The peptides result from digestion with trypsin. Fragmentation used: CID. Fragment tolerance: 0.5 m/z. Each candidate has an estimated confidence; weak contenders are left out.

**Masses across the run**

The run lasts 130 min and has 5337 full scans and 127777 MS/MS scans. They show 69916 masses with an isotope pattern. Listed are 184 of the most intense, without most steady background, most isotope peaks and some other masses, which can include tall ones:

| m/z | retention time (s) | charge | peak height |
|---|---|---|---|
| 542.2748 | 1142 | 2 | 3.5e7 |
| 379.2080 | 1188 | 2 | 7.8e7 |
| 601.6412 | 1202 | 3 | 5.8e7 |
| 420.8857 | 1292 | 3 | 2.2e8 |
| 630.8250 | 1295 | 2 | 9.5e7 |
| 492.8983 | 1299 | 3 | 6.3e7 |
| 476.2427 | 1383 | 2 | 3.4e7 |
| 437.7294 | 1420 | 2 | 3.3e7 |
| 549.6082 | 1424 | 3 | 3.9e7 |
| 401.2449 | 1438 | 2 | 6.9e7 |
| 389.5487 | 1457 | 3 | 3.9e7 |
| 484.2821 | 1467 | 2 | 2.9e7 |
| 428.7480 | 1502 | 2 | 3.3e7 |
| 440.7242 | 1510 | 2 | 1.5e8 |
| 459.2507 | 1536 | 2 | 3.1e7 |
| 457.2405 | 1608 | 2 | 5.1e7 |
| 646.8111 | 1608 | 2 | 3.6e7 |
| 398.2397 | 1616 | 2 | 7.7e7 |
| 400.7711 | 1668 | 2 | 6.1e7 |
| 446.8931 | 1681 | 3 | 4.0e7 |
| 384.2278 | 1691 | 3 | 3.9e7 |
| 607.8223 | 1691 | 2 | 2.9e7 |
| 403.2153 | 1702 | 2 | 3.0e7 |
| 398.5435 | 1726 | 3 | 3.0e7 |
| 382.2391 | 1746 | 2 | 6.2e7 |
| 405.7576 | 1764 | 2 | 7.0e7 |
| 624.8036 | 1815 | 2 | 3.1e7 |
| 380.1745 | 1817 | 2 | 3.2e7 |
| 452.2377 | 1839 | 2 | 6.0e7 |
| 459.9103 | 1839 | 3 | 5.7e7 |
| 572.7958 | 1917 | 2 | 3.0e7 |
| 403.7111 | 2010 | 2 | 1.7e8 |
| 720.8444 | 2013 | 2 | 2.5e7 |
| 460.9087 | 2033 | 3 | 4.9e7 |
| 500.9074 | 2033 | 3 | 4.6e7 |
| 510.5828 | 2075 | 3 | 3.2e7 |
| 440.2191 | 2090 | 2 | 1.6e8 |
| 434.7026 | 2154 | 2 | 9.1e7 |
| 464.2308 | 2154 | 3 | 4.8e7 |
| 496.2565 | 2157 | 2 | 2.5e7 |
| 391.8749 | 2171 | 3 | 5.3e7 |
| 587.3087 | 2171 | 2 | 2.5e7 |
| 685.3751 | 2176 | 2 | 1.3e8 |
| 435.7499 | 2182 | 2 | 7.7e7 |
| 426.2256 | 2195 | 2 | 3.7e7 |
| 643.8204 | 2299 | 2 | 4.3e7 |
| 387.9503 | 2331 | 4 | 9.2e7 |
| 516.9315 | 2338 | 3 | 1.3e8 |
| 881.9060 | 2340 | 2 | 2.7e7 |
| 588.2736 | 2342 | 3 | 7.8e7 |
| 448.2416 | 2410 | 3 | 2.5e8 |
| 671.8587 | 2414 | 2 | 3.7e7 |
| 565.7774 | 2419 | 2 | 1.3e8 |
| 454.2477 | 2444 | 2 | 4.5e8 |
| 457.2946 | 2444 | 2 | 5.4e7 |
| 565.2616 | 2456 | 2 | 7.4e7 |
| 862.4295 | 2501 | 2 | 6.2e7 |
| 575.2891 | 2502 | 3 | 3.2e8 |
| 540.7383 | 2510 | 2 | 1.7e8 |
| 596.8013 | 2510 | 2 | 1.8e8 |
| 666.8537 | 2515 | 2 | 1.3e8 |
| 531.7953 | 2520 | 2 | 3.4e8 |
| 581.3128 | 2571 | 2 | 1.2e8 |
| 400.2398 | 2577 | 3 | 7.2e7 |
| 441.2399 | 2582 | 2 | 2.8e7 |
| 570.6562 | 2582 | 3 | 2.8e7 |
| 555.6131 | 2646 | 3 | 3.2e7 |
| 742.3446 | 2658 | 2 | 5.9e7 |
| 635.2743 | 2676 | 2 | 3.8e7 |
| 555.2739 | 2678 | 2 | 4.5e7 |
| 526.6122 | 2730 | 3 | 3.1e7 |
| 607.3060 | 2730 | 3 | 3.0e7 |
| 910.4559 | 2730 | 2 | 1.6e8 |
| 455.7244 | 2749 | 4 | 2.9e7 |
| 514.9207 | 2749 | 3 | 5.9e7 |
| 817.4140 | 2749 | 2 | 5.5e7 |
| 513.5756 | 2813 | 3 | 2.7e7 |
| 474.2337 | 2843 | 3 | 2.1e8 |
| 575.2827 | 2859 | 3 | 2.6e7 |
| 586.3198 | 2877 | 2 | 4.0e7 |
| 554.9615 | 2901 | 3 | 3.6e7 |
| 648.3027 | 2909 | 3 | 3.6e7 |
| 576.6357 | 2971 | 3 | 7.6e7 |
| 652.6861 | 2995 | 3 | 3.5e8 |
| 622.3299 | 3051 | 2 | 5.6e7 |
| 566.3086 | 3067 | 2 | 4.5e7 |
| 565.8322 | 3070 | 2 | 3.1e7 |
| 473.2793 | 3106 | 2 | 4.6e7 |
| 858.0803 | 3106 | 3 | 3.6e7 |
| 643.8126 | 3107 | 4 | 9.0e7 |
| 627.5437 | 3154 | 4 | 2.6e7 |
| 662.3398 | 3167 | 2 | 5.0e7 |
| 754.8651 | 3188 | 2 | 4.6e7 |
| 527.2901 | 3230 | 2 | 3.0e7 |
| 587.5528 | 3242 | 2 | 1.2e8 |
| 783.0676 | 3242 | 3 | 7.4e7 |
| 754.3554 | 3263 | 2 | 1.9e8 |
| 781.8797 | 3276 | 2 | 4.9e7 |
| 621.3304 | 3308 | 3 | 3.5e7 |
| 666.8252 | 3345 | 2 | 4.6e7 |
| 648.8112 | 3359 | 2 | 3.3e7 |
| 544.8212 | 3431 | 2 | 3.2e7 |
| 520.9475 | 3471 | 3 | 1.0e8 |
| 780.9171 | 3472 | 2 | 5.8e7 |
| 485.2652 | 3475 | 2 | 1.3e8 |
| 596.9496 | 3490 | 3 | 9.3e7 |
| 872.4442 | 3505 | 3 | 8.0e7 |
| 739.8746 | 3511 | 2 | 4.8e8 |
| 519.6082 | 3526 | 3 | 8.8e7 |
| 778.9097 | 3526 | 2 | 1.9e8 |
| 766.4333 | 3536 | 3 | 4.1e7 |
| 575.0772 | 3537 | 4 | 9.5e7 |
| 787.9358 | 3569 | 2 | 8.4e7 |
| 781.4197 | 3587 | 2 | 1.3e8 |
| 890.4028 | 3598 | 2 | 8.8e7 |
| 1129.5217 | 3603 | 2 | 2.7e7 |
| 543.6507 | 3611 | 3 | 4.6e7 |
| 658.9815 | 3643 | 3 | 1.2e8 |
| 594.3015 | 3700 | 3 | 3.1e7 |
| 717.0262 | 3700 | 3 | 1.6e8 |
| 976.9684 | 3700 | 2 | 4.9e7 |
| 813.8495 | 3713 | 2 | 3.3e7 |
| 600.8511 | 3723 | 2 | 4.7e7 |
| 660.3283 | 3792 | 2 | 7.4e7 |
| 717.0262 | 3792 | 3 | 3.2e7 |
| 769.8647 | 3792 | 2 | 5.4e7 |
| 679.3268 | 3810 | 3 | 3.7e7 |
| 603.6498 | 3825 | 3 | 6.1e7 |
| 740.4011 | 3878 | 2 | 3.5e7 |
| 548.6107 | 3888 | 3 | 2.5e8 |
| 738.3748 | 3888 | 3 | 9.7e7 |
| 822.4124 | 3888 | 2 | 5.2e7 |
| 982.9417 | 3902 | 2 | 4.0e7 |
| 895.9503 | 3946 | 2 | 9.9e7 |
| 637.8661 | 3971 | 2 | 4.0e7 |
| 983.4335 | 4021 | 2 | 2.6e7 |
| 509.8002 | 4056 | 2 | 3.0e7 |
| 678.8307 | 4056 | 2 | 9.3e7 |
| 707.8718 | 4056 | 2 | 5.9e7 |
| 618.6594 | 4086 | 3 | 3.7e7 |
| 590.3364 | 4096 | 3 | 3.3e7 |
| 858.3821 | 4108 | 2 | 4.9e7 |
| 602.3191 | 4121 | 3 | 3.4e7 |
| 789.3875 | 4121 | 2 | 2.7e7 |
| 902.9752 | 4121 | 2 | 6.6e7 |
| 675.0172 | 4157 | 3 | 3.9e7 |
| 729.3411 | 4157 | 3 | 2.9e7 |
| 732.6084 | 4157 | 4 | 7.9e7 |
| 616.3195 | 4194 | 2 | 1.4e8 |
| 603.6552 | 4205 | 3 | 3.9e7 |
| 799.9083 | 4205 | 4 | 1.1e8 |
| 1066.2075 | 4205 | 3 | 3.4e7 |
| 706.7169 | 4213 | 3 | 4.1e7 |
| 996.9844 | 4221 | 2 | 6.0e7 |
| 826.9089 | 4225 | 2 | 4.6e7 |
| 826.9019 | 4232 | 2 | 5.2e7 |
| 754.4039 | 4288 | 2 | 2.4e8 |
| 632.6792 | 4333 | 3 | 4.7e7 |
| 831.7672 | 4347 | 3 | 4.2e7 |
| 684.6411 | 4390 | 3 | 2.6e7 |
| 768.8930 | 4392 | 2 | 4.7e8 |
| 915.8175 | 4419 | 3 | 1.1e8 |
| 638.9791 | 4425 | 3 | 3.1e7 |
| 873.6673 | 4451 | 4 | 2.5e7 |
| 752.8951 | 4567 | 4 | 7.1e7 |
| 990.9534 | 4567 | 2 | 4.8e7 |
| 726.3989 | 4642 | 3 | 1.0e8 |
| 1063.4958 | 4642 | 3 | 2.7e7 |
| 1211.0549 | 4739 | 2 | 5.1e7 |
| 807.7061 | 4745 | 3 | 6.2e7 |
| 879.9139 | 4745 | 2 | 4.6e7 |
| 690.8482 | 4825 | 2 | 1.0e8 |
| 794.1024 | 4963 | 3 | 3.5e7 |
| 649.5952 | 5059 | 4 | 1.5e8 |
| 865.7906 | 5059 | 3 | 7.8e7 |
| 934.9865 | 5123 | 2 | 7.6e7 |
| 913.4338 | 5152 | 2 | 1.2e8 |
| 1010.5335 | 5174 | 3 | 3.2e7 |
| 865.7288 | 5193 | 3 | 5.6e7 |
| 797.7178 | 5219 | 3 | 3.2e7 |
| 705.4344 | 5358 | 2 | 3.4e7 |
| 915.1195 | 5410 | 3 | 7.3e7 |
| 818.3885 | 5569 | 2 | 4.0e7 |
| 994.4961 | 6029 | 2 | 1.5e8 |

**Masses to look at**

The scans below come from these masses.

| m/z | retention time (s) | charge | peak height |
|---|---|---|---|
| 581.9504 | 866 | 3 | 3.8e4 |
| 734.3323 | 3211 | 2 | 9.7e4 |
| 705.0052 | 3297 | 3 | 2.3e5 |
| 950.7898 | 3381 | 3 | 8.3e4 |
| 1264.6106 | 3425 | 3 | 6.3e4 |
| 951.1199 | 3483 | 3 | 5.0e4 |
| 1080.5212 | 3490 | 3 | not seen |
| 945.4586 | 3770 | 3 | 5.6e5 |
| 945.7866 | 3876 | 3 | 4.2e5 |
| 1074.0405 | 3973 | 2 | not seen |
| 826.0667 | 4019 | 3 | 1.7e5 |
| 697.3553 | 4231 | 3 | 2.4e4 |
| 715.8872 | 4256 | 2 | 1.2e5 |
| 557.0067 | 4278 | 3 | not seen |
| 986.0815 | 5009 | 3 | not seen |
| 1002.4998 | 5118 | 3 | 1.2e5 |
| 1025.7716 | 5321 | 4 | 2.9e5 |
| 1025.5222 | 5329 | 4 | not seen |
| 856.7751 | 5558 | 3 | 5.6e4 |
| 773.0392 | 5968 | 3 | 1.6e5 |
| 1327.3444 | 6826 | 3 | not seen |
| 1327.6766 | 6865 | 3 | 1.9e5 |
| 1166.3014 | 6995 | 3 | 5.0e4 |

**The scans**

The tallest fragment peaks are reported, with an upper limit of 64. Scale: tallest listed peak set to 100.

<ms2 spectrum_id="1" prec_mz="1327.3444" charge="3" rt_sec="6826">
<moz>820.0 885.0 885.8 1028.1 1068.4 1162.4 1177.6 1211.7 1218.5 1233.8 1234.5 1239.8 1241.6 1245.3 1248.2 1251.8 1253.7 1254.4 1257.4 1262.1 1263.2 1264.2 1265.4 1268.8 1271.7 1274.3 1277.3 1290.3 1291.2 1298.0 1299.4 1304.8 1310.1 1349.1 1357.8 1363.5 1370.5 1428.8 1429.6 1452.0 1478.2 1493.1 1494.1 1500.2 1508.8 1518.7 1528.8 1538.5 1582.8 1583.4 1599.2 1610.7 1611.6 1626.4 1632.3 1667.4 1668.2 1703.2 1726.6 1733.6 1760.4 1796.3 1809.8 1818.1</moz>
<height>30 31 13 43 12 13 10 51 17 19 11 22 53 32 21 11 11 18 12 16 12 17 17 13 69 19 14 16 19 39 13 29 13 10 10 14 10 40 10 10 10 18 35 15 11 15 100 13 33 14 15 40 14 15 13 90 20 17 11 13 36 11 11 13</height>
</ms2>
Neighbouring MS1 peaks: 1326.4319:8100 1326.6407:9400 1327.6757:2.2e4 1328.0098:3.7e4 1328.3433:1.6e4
Shortlist: {"VFQSNANYAENFIQSIVSTVEPALRQEATLVVGGDGR": 0.90}
Peak assignments:
ion	m/z
y13	1357.8
y16(2+)	820.0
y20(2+)	1028.1
y23(2+)	1177.6
y24(2+)	1241.6
y25(2+)	1298.0
y27(2+)	1428.8
y29(2+)	1528.8
y30(2+)	1610.7
y31(2+)	1667.4
y32(2+)	1703.2
y35(3+)	1245.3
b27(2+)	1518.7
b16-NH3	1809.8
b32(2+) or y33(2+)	1760.4

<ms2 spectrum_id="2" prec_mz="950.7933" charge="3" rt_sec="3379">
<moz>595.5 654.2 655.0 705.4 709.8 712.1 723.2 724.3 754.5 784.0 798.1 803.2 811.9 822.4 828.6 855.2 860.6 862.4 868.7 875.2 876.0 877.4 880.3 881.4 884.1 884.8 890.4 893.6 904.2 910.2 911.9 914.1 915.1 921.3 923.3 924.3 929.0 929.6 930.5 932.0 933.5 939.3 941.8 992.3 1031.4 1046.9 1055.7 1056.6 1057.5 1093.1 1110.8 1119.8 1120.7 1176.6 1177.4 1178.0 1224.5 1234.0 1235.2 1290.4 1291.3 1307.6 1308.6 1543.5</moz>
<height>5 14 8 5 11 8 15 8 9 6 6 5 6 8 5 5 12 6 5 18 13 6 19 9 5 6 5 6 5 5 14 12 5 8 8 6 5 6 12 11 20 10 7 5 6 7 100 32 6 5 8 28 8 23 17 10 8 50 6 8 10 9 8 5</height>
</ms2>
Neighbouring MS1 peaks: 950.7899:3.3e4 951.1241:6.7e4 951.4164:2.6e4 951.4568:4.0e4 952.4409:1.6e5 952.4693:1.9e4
Shortlist: {"EAALNNQPMQVM(+15.99)AEPSNEPAPALFHK": 0.60, "EAALNNQPM(+15.99)QVMAEPSNEPAPALFHK": 0.30}
Localization is not certain.
Peak assignments (top candidate):
ion	m/z
y8	880.3
y12	1307.6
y14(2+)	754.5
y16(2+)	877.4
y17(2+)	941.8
y19(2+)	1055.7
y20(2+)	1119.8
y21(2+)	1176.6
y22(2+)	1234.0
y23(2+)	1290.4
y23(3+)	860.6
b14	1543.5
b17(2+)	921.3
y8-H2O	862.4
y13-H2O(2+)	709.8
y22-H2O(2+)	1224.5
b7-H2O	723.2
b15-H2O(2+)	811.9
b7-H2O iso1	724.3
y8 iso1	881.4
y12 iso1	1308.6

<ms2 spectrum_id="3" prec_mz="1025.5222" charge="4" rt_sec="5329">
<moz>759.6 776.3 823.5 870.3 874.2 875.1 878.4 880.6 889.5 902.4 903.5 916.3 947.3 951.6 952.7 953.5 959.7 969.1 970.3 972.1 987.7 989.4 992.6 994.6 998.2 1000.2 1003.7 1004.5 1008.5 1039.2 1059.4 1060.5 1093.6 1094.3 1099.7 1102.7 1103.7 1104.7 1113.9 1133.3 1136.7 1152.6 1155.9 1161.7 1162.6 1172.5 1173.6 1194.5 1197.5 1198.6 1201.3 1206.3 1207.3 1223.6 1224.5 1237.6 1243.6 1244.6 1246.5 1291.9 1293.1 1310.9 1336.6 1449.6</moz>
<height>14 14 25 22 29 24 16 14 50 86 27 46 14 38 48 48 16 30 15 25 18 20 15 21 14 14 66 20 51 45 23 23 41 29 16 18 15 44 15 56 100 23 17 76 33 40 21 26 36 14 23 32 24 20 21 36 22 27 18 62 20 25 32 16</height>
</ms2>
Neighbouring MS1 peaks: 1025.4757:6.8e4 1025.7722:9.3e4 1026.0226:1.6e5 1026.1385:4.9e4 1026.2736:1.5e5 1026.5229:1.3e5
Shortlist: {"LLYEC(+57.02)NPVAYIIEQAGGMATTGTQPVLDVKPESIHQR": 0.99}
Peak assignments:
ion	m/z
y9	1093.6
y13(2+)	759.6
y14(2+)	823.5
y18(2+)	1003.7
y19(2+)	1039.2
y20(2+)	1104.7
y21(2+)	1133.3
y22(2+)	1161.7
y23(2+)	1197.5
y33(3+)	1194.5
y34(3+)	1237.6
b8	989.4
b10	1223.6
b11	1336.6
b12	1449.6
b6-NH3	776.3
y8 or y18-H2O(2+)	994.6
b24(2+) or y35(3+)	1291.9

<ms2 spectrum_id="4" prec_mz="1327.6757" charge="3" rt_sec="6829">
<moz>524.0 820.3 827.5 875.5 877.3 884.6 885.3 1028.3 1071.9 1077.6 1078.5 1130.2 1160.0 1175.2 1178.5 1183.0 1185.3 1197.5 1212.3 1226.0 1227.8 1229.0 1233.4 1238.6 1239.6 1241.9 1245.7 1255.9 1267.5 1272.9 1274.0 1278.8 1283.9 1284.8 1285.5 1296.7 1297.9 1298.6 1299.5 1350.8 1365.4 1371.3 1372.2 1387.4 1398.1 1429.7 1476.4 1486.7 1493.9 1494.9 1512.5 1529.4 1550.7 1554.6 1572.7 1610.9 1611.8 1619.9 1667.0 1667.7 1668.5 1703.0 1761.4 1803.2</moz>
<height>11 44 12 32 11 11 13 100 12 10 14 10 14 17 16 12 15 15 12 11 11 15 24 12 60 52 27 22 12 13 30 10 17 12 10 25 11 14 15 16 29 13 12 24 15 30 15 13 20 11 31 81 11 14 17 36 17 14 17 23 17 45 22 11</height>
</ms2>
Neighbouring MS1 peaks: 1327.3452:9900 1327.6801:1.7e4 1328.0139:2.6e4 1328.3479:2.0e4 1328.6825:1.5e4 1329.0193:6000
Shortlist: {"VFQSNANYAENFIQSIVSTVEPALRQ(+0.98)EATLVVGGDGR": 0.35, "VFQSNANYAENFIQ(+0.98)SIVSTVEPALRQEATLVVGGDGR": 0.30, "VFQSNANYAEN(+0.98)FIQSIVSTVEPALRQEATLVVGGDGR": 0.10}
Localization is not certain.
Peak assignments (top candidate):
ion	m/z
y17(2+)	885.3
y20(2+)	1028.3
y21(2+)	1078.5
y23(2+)	1178.5
y24(2+)	1241.9
y25(2+)	1298.6
y27(2+)	1429.7
y28(2+)	1493.9
y29(2+)	1529.4
y30(2+)	1610.9
b11	1238.6
b23(2+)	1255.9
b32(2+)	1761.4

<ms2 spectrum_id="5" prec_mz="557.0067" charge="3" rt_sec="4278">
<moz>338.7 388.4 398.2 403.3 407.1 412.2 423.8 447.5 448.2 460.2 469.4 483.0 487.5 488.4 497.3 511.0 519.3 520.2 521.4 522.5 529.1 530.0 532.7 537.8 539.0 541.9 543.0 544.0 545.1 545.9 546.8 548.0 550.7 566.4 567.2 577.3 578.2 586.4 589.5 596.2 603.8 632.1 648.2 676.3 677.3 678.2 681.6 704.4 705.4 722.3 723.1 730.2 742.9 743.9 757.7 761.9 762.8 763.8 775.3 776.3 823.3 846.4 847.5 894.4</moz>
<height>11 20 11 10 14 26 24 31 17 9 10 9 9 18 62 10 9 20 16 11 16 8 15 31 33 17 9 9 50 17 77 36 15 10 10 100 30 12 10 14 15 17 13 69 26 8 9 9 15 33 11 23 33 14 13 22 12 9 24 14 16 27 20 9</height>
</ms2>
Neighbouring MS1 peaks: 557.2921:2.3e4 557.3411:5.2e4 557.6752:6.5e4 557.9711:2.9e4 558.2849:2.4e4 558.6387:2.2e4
Shortlist: {"ALKQPDGIAVVGIFLK": 0.99}
Peak assignments:
ion	m/z
y3	407.1
y4	520.2
y5	577.3
y6	676.3
y8	846.4
y8(2+)	423.8
y14(2+)	742.9
b8	823.3
b8(2+)	412.2
b9	894.4
b9(2+)	447.5
b10(2+)	497.3
b11(2+)	546.8
b14(2+)	705.4
b15(2+)	761.9
b11-H2O(2+)	537.8
y11(2+) or b12-H2O(2+)	566.4
y5 iso1	578.2
y6 iso1	677.3

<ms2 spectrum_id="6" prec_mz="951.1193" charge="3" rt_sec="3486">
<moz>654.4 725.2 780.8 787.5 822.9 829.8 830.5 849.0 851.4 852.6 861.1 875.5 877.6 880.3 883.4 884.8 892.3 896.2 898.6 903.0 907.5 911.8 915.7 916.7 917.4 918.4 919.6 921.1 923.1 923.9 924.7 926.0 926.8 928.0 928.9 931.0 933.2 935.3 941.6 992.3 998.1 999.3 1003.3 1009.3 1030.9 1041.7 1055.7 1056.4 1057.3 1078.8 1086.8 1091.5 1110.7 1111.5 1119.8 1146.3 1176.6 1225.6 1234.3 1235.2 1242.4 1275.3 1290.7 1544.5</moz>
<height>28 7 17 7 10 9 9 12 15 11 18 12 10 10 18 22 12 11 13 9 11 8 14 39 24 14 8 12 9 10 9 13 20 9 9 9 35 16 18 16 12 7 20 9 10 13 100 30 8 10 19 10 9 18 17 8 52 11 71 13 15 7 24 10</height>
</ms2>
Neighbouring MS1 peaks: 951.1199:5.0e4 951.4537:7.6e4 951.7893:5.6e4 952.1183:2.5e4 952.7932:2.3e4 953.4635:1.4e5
Shortlist: {"EAALN(+0.98)NQPMQVM(+15.99)AEPSNEPAPALFHK": 0.70, "EAALN(+0.98)NQPM(+15.99)QVMAEPSNEPAPALFHK": 0.10}
Localization is not certain.
Peak assignments (top candidate):
ion	m/z
y8	880.3
y12(2+)	654.4
y16(2+)	877.6
y17(2+)	941.6
y19(2+)	1055.7
y20(2+)	1119.8
y21(2+)	1176.6
y22(2+)	1234.3
b14	1544.5
b7-NH3	725.2
y23(2+) or y12-NH3	1290.7

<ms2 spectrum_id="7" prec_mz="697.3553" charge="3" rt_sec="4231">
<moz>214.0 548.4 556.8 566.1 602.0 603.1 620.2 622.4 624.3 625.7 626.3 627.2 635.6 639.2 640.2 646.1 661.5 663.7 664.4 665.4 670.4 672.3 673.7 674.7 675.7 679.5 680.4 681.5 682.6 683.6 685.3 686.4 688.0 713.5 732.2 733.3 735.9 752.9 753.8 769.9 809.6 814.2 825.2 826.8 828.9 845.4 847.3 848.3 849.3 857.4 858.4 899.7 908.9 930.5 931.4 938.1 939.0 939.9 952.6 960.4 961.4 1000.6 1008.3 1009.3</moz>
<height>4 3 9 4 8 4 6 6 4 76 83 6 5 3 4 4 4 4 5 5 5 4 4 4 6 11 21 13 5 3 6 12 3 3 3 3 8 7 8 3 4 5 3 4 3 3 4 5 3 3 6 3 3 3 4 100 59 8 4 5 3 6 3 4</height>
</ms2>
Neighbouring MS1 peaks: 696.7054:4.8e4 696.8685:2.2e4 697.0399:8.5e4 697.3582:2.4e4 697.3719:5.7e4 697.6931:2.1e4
Shortlist: {"VNVENTATSTILNINECVR": 0.99}
Peak assignments:
ion	m/z
y5	620.2
y6	733.3
y7	847.3
y8	960.4
b2	214.0
b13(2+)	679.5
b14(2+)	735.9
b11-H2O(2+)	556.8
y8 iso1	961.4

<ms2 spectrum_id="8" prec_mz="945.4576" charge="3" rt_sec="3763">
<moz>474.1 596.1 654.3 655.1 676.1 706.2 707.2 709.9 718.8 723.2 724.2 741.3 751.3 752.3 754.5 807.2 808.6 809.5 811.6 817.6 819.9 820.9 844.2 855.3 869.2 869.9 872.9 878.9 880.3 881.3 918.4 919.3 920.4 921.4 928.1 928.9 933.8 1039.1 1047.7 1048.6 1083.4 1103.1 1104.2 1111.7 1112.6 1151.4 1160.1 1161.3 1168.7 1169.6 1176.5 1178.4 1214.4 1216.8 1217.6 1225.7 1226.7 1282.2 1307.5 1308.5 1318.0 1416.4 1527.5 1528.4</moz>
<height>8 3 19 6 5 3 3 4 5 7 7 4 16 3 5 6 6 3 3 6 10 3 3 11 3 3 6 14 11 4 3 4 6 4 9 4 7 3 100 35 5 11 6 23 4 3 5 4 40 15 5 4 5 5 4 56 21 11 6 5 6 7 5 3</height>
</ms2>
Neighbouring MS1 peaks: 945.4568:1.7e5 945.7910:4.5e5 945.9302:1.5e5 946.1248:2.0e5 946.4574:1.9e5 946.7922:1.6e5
Shortlist: {"EAALNNQPMQVMAEPSNEPAPALFHK": 0.99}
Peak assignments:
ion	m/z
y8	880.3
y12(2+)	654.3
y13(2+)	718.8
y14(2+)	754.5
y15(2+)	819.9
y19(2+)	1047.7
y20(2+)	1111.7
y21(2+)	1168.7
y22(2+)	1225.7
y23(2+)	1282.2
y23(3+)	855.3
y24(3+)	878.9
b7	741.3
y8 iso1	881.3

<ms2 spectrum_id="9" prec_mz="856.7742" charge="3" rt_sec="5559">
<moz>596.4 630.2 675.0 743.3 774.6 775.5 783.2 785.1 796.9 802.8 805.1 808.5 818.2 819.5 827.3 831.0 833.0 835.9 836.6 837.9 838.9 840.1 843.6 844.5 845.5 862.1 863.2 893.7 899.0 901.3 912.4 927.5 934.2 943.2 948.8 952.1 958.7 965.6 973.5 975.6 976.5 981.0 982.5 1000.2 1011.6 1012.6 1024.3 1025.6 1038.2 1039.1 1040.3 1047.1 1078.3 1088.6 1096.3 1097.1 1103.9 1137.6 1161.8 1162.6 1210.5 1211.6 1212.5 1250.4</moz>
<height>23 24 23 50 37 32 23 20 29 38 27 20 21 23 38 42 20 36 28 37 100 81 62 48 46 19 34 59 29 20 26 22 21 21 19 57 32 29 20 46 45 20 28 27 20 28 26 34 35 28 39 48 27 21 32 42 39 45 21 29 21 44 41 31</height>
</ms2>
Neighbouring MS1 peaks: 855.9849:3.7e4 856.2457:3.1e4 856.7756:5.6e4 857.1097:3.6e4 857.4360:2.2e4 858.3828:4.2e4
Shortlist: {"SLYEEEIC(+57.02)LLQSQISETSVIVK": 0.90}
Peak assignments:
ion	m/z
y9	975.6
b8	1024.3
b9	1137.6
b10	1250.4
b17(2+)	1012.6
b21(2+)	1211.6

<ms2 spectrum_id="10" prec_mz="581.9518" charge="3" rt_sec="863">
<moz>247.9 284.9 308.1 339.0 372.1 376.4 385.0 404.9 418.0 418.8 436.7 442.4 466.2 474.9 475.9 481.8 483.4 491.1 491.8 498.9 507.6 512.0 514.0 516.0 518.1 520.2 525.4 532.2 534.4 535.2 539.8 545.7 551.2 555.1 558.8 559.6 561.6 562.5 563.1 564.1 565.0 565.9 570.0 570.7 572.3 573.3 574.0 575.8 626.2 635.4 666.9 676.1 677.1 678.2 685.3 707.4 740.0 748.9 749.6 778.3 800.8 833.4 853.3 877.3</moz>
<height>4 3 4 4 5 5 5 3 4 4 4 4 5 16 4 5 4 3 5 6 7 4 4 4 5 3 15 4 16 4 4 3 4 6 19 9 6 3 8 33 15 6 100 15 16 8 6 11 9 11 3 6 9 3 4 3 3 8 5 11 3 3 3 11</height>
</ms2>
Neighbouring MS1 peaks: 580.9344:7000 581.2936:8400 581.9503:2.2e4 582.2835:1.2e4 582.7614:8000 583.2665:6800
Shortlist: {"RDGSSSSSTTTTTVQTK": 0.90}
Peak assignments:
ion	m/z
y2	247.9
y7	778.3
b13(2+)	635.4
b13-H2O(2+)	626.2
y10(2+) or b11(2+)	534.4
y6 or b7	677.1

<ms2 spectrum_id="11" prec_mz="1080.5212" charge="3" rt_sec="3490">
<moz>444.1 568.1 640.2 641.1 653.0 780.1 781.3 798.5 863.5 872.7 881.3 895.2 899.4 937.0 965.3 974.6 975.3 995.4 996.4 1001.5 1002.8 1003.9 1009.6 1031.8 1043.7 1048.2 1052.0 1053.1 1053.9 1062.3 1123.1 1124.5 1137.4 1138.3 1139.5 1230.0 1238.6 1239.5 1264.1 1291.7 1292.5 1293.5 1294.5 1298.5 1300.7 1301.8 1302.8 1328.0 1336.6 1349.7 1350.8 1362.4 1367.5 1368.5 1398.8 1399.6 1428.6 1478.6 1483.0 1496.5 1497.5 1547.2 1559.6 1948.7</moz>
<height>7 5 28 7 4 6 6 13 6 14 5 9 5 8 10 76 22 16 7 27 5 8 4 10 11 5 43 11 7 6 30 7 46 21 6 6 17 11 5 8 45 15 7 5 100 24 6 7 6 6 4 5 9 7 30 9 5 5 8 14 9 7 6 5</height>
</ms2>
Shortlist: {"KESVPVPEEPEAPPASVEETPEETIYEEK": 0.99}
Peak assignments:
ion	m/z
y4	568.1
y9	1137.4
y10	1238.6
y11	1367.5
y12	1496.5
y13(2+)	798.5
y17(2+)	974.6
y20(2+)	1123.1
y23(2+)	1300.7
y25(2+)	1398.8
b4	444.1
b6	640.2
b9	995.4
b12	1292.5
b17(2+)	872.7
b18(2+)	937.0
b19(2+)	1001.5
b20(2+)	1052.0
b23(2+)	1230.0
b25(2+)	1336.6
y12-H2O	1478.6
y17-H2O(2+)	965.3
y23-H2O(2+)	1291.7
b17-H2O(2+)	863.5
b6 iso1	641.1
b9 iso1	996.4
y9 iso1	1138.3
y10 iso1	1239.5
b12 iso1	1293.5
y11 iso1	1368.5
y12 iso1	1497.5

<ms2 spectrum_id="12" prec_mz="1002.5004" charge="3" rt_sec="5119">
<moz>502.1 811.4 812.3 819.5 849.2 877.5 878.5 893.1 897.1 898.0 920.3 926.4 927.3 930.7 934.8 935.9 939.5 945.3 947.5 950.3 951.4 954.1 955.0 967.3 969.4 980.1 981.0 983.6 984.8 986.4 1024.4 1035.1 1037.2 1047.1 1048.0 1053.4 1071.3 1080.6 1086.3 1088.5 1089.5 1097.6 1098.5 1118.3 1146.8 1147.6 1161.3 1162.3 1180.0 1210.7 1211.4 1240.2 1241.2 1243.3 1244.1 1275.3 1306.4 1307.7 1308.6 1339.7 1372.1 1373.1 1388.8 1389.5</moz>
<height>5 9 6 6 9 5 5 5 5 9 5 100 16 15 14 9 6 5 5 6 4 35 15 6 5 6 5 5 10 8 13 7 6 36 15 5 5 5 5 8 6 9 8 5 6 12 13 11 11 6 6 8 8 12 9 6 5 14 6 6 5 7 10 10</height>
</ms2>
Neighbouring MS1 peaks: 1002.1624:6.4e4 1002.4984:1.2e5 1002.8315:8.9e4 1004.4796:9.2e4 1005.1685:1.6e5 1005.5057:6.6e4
Shortlist: {"YLARIATTSGLYGTNLMEHTEIDHWL": 0.45}
Peak assignments:
ion	m/z
y16(2+)	986.4
b11	1147.6
b19(2+)	1047.1
b20(2+)	1097.6

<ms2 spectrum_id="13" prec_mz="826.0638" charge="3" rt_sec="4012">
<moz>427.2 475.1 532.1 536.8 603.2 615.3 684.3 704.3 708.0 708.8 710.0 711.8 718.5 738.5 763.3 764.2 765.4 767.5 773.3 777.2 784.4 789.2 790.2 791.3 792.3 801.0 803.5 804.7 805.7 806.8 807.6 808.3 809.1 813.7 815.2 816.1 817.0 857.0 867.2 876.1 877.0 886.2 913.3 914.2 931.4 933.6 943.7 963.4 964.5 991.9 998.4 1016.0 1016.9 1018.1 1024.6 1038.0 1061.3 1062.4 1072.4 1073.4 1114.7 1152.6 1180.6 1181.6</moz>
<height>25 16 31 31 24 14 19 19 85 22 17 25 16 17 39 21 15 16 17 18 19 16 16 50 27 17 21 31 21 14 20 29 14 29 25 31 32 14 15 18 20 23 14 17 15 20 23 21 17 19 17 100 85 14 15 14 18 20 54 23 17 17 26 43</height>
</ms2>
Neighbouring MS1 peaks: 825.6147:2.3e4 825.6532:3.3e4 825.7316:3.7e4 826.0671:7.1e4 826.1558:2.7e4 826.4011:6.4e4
Shortlist: {"VMTIPYQPMPASSPVIC(+57.02)AGGQDR picked at isotope +1": 0.85}
Peak assignments:
ion	m/z
y4	475.1
y5	532.1
y6	603.2
y7	763.3
y10	1072.4
y10(2+)	536.8
y14(2+)	708.0
y15(2+)	773.3
y17(2+)	886.2
y19(2+)	1016.0
b9	1061.3
b16(2+)	857.0
b4-H2O	427.2
b15-H2O(2+)	791.3
y7 iso1	764.2
y10 iso1	1073.4

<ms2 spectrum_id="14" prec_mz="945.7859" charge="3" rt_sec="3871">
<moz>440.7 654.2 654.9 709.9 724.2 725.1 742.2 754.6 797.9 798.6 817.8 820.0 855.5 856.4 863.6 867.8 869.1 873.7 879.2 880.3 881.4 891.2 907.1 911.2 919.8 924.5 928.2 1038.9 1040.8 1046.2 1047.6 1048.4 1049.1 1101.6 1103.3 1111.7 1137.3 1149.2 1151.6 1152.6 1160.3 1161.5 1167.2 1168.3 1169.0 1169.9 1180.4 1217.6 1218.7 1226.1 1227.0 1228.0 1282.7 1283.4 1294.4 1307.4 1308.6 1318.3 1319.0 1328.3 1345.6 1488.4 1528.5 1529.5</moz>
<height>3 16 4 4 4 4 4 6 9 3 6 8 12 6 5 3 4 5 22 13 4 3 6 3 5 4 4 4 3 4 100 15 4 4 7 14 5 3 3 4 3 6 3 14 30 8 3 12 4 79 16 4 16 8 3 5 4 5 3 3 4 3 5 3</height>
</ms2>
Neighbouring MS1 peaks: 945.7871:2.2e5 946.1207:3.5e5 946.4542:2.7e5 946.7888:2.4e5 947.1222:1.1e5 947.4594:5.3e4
Shortlist: {"EAALNN(+0.98)QPMQVMAEPSNEPAPALFHK": 0.45, "EAALN(+0.98)NQPMQVMAEPSNEPAPALFHK": 0.30, "EAALNNQ(+0.98)PMQVMAEPSNEPAPALFHK": 0.15}
Localization is not certain.
Peak assignments (top candidate):
ion	m/z
y12(2+)	654.2
y14(2+)	754.6
y15(2+)	820.0
y19(2+)	1047.6
y20(2+)	1111.7
y21(2+)	1169.0
y22(2+)	1226.1
y23(2+)	1282.7
y23(3+)	855.5
y24(2+)	1318.3
y24(3+)	879.2
b7	742.2
y22-NH3(2+) or y22-H2O(2+)	1217.6

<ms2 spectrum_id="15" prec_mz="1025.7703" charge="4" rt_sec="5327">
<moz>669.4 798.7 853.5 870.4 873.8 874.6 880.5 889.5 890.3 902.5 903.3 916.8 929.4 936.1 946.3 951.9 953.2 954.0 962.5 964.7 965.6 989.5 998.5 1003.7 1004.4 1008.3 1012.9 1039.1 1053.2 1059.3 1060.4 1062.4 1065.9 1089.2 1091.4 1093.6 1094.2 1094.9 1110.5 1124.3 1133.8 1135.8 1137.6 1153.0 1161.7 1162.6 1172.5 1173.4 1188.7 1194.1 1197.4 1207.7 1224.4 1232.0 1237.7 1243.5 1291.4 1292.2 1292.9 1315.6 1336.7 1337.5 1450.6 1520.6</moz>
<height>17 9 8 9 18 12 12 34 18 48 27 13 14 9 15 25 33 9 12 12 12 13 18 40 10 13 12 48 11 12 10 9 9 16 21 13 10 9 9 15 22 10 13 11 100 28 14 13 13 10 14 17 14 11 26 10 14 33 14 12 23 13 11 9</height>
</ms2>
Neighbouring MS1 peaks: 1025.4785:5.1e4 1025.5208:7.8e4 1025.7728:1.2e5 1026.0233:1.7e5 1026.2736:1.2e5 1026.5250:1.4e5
Shortlist: {"LLYEC(+57.02)NPVAYIIEQAGGMATTGTQPVLDVKPESIHQR picked at isotope +1": 0.85}
Peak assignments:
ion	m/z
y9	1093.6
y16(2+)	902.5
y17(2+)	953.2
y18(2+)	1003.7
y19(2+)	1039.1
y22(2+)	1161.7
y23(2+)	1197.4
y28(2+)	1520.6
b8	989.5
b11	1336.7
b15(2+)	889.5
b11 iso1	1337.5

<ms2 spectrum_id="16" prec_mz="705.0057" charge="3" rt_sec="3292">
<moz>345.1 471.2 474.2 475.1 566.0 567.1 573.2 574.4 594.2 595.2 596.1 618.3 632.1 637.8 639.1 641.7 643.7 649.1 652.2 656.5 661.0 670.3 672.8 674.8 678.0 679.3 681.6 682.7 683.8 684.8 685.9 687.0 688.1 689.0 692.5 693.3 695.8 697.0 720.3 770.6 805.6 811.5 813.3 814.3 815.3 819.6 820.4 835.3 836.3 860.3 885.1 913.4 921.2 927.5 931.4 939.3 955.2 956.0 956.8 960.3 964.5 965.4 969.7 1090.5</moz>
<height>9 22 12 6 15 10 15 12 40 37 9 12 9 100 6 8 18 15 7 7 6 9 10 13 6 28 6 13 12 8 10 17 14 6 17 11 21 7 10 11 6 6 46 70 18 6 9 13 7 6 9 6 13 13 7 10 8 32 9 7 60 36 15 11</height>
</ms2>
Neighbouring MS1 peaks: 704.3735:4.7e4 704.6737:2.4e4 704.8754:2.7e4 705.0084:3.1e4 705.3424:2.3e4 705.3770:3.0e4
Shortlist: none found

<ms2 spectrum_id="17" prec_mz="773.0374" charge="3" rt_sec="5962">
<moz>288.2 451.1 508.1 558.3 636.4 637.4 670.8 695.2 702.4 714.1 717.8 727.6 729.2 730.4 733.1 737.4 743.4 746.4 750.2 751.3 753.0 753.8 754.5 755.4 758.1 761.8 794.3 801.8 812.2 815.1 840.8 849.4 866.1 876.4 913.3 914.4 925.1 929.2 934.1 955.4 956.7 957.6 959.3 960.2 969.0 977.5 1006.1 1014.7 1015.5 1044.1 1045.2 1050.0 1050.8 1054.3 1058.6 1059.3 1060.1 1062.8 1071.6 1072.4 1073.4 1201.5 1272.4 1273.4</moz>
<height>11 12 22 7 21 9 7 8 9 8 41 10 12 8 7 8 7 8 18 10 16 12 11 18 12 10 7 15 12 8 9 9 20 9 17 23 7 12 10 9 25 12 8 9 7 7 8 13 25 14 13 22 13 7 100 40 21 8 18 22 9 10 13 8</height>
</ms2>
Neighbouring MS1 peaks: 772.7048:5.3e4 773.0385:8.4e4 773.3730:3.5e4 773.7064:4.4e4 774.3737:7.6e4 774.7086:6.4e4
Shortlist: {"SIYSDFVFLEAMYNQGYIR picked at isotope +1": 0.85}
Peak assignments:
ion	m/z
y2	288.2
y3	451.1
y4	508.1
y6	750.2
y7	913.3
y9(2+)	558.3
y12(2+)	753.0
y17(2+)	1058.6
b7	812.2
b8	959.3
b9	1072.4
b10	1201.5
b11	1272.4
b12(2+)	702.4
b14(2+)	840.8
b18(2+)	1071.6
b6-H2O	695.2
b7-H2O	794.3
b9-H2O	1054.3
y6 iso1	751.3
b9 iso1	1073.4
b11 iso1	1273.4

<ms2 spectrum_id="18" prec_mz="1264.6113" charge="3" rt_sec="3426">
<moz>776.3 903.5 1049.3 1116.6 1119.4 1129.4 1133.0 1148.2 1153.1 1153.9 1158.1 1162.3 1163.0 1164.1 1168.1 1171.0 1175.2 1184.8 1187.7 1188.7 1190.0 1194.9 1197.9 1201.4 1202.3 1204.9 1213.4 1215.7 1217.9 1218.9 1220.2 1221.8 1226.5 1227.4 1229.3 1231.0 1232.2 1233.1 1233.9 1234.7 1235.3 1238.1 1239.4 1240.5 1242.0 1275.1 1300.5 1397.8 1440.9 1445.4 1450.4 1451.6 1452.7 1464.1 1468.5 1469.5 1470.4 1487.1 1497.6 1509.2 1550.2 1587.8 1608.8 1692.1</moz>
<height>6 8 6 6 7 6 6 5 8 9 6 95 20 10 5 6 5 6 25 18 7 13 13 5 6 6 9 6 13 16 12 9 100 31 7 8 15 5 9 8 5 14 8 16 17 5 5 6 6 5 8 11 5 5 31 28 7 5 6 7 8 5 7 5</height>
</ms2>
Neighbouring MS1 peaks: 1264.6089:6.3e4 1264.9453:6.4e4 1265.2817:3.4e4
Shortlist: {"ETPSC(+57.02)PKPVQDTQPPESPVENSEQLLQTNSGAVAR picked at isotope +1": 0.70}
Peak assignments:
ion	m/z
y9	903.5
y15	1587.8
y22(2+)	1162.3
y23(2+)	1226.5
y30(2+)	1608.8
y33(3+)	1187.7
b11	1239.4
b13	1468.5
y12-NH3	1240.5
y22-H2O(2+)	1153.1
b13-NH3	1451.6
b13-NH3 iso1	1452.7
b13 iso1	1469.5

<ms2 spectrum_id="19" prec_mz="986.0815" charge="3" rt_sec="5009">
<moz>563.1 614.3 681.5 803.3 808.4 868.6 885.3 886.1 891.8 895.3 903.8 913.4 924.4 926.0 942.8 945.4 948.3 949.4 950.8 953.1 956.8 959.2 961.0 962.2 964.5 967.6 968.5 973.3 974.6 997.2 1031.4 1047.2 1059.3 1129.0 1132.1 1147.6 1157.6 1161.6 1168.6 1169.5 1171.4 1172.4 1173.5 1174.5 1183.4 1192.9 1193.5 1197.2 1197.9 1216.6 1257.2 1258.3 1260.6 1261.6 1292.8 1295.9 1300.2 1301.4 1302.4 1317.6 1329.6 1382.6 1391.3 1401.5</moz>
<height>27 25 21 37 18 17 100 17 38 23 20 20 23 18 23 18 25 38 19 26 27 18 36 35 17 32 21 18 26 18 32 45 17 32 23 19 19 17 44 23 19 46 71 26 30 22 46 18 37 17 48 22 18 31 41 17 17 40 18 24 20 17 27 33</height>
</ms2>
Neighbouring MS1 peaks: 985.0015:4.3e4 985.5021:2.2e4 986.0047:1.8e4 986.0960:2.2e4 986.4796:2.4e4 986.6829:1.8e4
Shortlist: not identified

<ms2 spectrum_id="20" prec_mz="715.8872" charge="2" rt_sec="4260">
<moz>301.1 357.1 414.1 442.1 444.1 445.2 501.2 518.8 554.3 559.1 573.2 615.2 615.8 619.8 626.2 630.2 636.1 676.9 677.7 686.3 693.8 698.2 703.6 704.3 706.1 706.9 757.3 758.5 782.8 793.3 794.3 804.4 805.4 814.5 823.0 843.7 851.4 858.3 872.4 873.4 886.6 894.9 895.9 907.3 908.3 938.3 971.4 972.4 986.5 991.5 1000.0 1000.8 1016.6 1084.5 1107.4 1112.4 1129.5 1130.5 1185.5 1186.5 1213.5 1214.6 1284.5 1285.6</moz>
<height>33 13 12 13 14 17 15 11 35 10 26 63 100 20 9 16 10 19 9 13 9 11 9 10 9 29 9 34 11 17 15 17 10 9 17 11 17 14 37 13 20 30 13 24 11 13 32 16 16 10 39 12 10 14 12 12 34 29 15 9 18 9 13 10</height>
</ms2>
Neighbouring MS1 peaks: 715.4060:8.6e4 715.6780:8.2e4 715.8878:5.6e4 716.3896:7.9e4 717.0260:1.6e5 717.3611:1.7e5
Shortlist: {"NMTLVDAIQQVAK": 0.99}
Peak assignments:
ion	m/z
y4	445.2
y5	573.2
y6	686.3
y7	757.3
y8	872.4
y9	971.4
y10	1084.5
b5	559.1
b8	858.3
b9	986.5
b11	1213.5
b12	1284.5
b4-H2O	442.1
y11 or a11	1185.5
precursor-H2O(2+)	706.9
y8 iso1	873.4
y9 iso1	972.4
b11 iso1	1214.6
b12 iso1	1285.6

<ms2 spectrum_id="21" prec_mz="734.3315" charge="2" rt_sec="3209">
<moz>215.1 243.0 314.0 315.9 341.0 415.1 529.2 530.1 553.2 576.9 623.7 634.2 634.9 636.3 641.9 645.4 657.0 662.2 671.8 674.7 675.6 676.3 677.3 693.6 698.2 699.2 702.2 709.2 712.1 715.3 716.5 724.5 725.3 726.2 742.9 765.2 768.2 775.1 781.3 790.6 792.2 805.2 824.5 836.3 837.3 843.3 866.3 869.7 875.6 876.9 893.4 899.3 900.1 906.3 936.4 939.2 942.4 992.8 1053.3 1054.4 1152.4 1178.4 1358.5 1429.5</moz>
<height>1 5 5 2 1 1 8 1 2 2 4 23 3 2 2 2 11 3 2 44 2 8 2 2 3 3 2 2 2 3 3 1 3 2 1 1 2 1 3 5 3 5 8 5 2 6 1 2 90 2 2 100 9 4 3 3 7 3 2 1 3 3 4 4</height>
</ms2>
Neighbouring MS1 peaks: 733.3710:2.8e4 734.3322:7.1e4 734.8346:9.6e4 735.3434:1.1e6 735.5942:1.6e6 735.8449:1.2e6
Shortlist: {"WEVM(+15.99)TEFPQER": 0.90}
Peak assignments:
ion	m/z
y4	529.2
y5	676.3
y6	805.2
y7	906.3
y8	1053.3
y9	1152.4
b6	792.2
b7	939.2
precursor-H2O(2+)	725.3
y4 iso1	530.1
y5 iso1	677.3
y8 iso1	1054.4

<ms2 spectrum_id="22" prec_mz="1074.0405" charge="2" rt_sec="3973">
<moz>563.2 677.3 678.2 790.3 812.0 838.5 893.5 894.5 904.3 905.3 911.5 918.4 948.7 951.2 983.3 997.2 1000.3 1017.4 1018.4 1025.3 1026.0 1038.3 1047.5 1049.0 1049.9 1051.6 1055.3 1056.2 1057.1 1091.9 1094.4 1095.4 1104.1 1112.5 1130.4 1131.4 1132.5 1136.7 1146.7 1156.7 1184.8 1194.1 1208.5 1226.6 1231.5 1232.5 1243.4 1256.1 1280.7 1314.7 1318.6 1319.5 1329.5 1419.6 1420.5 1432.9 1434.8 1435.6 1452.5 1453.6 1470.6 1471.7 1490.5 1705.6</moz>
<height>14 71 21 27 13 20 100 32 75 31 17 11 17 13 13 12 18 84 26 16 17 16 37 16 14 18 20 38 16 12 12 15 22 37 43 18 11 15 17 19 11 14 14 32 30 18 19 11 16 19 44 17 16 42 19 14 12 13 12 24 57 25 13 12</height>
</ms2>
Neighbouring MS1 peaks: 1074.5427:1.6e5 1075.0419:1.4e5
Against scan 7, the neutral mass is about 57.02 Da heavier. Moved by the same mass: scan 7's y5 to 677.3, y6 to 790.3, y7 to 904.3.
Shortlist: {"VNVENTATSTILNINEC(+57.02)VR": 0.99}
Peak assignments:
ion	m/z
y4	563.2
y5	677.3
y6	790.3
y7	904.3
y9	1130.4
y10	1231.5
y11	1318.6
y12	1419.6
y13	1490.5
y15	1705.6
b12	1243.4
b14	1470.6
b14-H2O	1452.5
b14-NH3	1453.6
b10-NH3 or y8-NH3	1000.3
y8 or b10	1017.4
y5 iso1	678.2
y7 iso1	905.3
y9 iso1	1131.4
y10 iso1	1232.5
y11 iso1	1319.5
y12 iso1	1420.5
b14 iso1	1471.7

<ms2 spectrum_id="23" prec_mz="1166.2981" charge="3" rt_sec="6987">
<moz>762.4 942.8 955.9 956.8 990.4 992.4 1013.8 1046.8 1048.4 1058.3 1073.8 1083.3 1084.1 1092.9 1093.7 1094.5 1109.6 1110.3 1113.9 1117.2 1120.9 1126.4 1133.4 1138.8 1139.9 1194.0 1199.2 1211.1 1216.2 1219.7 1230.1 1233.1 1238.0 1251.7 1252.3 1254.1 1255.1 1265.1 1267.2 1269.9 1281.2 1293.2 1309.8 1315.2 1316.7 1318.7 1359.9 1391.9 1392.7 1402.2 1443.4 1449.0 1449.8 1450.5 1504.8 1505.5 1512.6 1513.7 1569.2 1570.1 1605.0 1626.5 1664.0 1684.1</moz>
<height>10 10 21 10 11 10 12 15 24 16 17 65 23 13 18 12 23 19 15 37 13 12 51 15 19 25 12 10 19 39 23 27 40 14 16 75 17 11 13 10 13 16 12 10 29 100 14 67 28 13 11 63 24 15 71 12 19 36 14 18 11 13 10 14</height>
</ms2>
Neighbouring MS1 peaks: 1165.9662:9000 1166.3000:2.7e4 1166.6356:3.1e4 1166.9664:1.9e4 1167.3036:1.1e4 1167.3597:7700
Shortlist: {"VAGMLQNFEGNAVAAIAGGLVDAEALVALKDLLN(+0.98)K": 0.55}
Peak assignments:
ion	m/z
y19(2+)	955.9
y21(2+)	1048.4
y22(2+)	1083.3
y23(2+)	1133.4
y26(2+)	1254.1
y27(2+)	1318.7
y29(2+)	1449.0
y31(2+)	1570.1
y33(2+)	1664.0
b9	990.4
b21(2+)	992.4
b31(2+)	1505.5
y12-H2O or y27-H2O(2+)	1309.8
y14 or y30(2+)	1513.7

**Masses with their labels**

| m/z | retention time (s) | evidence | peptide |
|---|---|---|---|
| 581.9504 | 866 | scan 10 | RDGSSSSSTTTTTVQTK |
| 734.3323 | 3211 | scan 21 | WEVM(+15.99)TEFPQER |
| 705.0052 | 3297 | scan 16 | unknown |
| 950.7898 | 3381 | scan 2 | EAALNNQPMQVM(+15.99)AEPSNEPAPALFHK (site uncertain) |
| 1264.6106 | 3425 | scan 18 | ETPSC(+57.02)PKPVQDTQPPESPVENSEQLLQTNSGAVAR picked at isotope +1 (uncertain) |
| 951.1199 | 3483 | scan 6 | EAALN(+0.98)NQPMQVM(+15.99)AEPSNEPAPALFHK (uncertain) |
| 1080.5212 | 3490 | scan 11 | KESVPVPEEPEAPPASVEETPEETIYEEK |
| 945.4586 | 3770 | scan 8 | EAALNNQPMQVMAEPSNEPAPALFHK |
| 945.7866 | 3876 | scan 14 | EAALNN(+0.98)QPMQVMAEPSNEPAPALFHK (site uncertain) |
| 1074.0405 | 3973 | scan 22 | VNVENTATSTILNINEC(+57.02)VR |
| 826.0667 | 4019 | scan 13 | VMTIPYQPMPASSPVIC(+57.02)AGGQDR picked at isotope +1 |
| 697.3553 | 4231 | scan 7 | VNVENTATSTILNINECVR |
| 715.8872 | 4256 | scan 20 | NMTLVDAIQQVAK |
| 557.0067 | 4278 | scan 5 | ALKQPDGIAVVGIFLK |
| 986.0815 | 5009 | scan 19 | unknown |
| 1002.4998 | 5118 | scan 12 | YLARIATTSGLYGTNLMEHTEIDHWL (only a guess) |
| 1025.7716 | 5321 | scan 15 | LLYEC(+57.02)NPVAYIIEQAGGMATTGTQPVLDVKPESIHQR picked at isotope +1 |
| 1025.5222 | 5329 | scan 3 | LLYEC(+57.02)NPVAYIIEQAGGMATTGTQPVLDVKPESIHQR |
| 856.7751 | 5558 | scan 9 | SLYEEEIC(+57.02)LLQSQISETSVIVK |
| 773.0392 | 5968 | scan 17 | SIYSDFVFLEAMYNQGYIR picked at isotope +1 |
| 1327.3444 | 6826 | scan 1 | VFQSNANYAENFIQSIVSTVEPALRQEATLVVGGDGR |
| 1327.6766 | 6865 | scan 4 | VFQSNANYAENFIQSIVSTVEPALRQ(+0.98)EATLVVGGDGR (only a guess) |
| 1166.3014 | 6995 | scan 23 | VAGMLQNFEGNAVAAIAGGLVDAEALVALKDLLN(+0.98)K (uncertain) |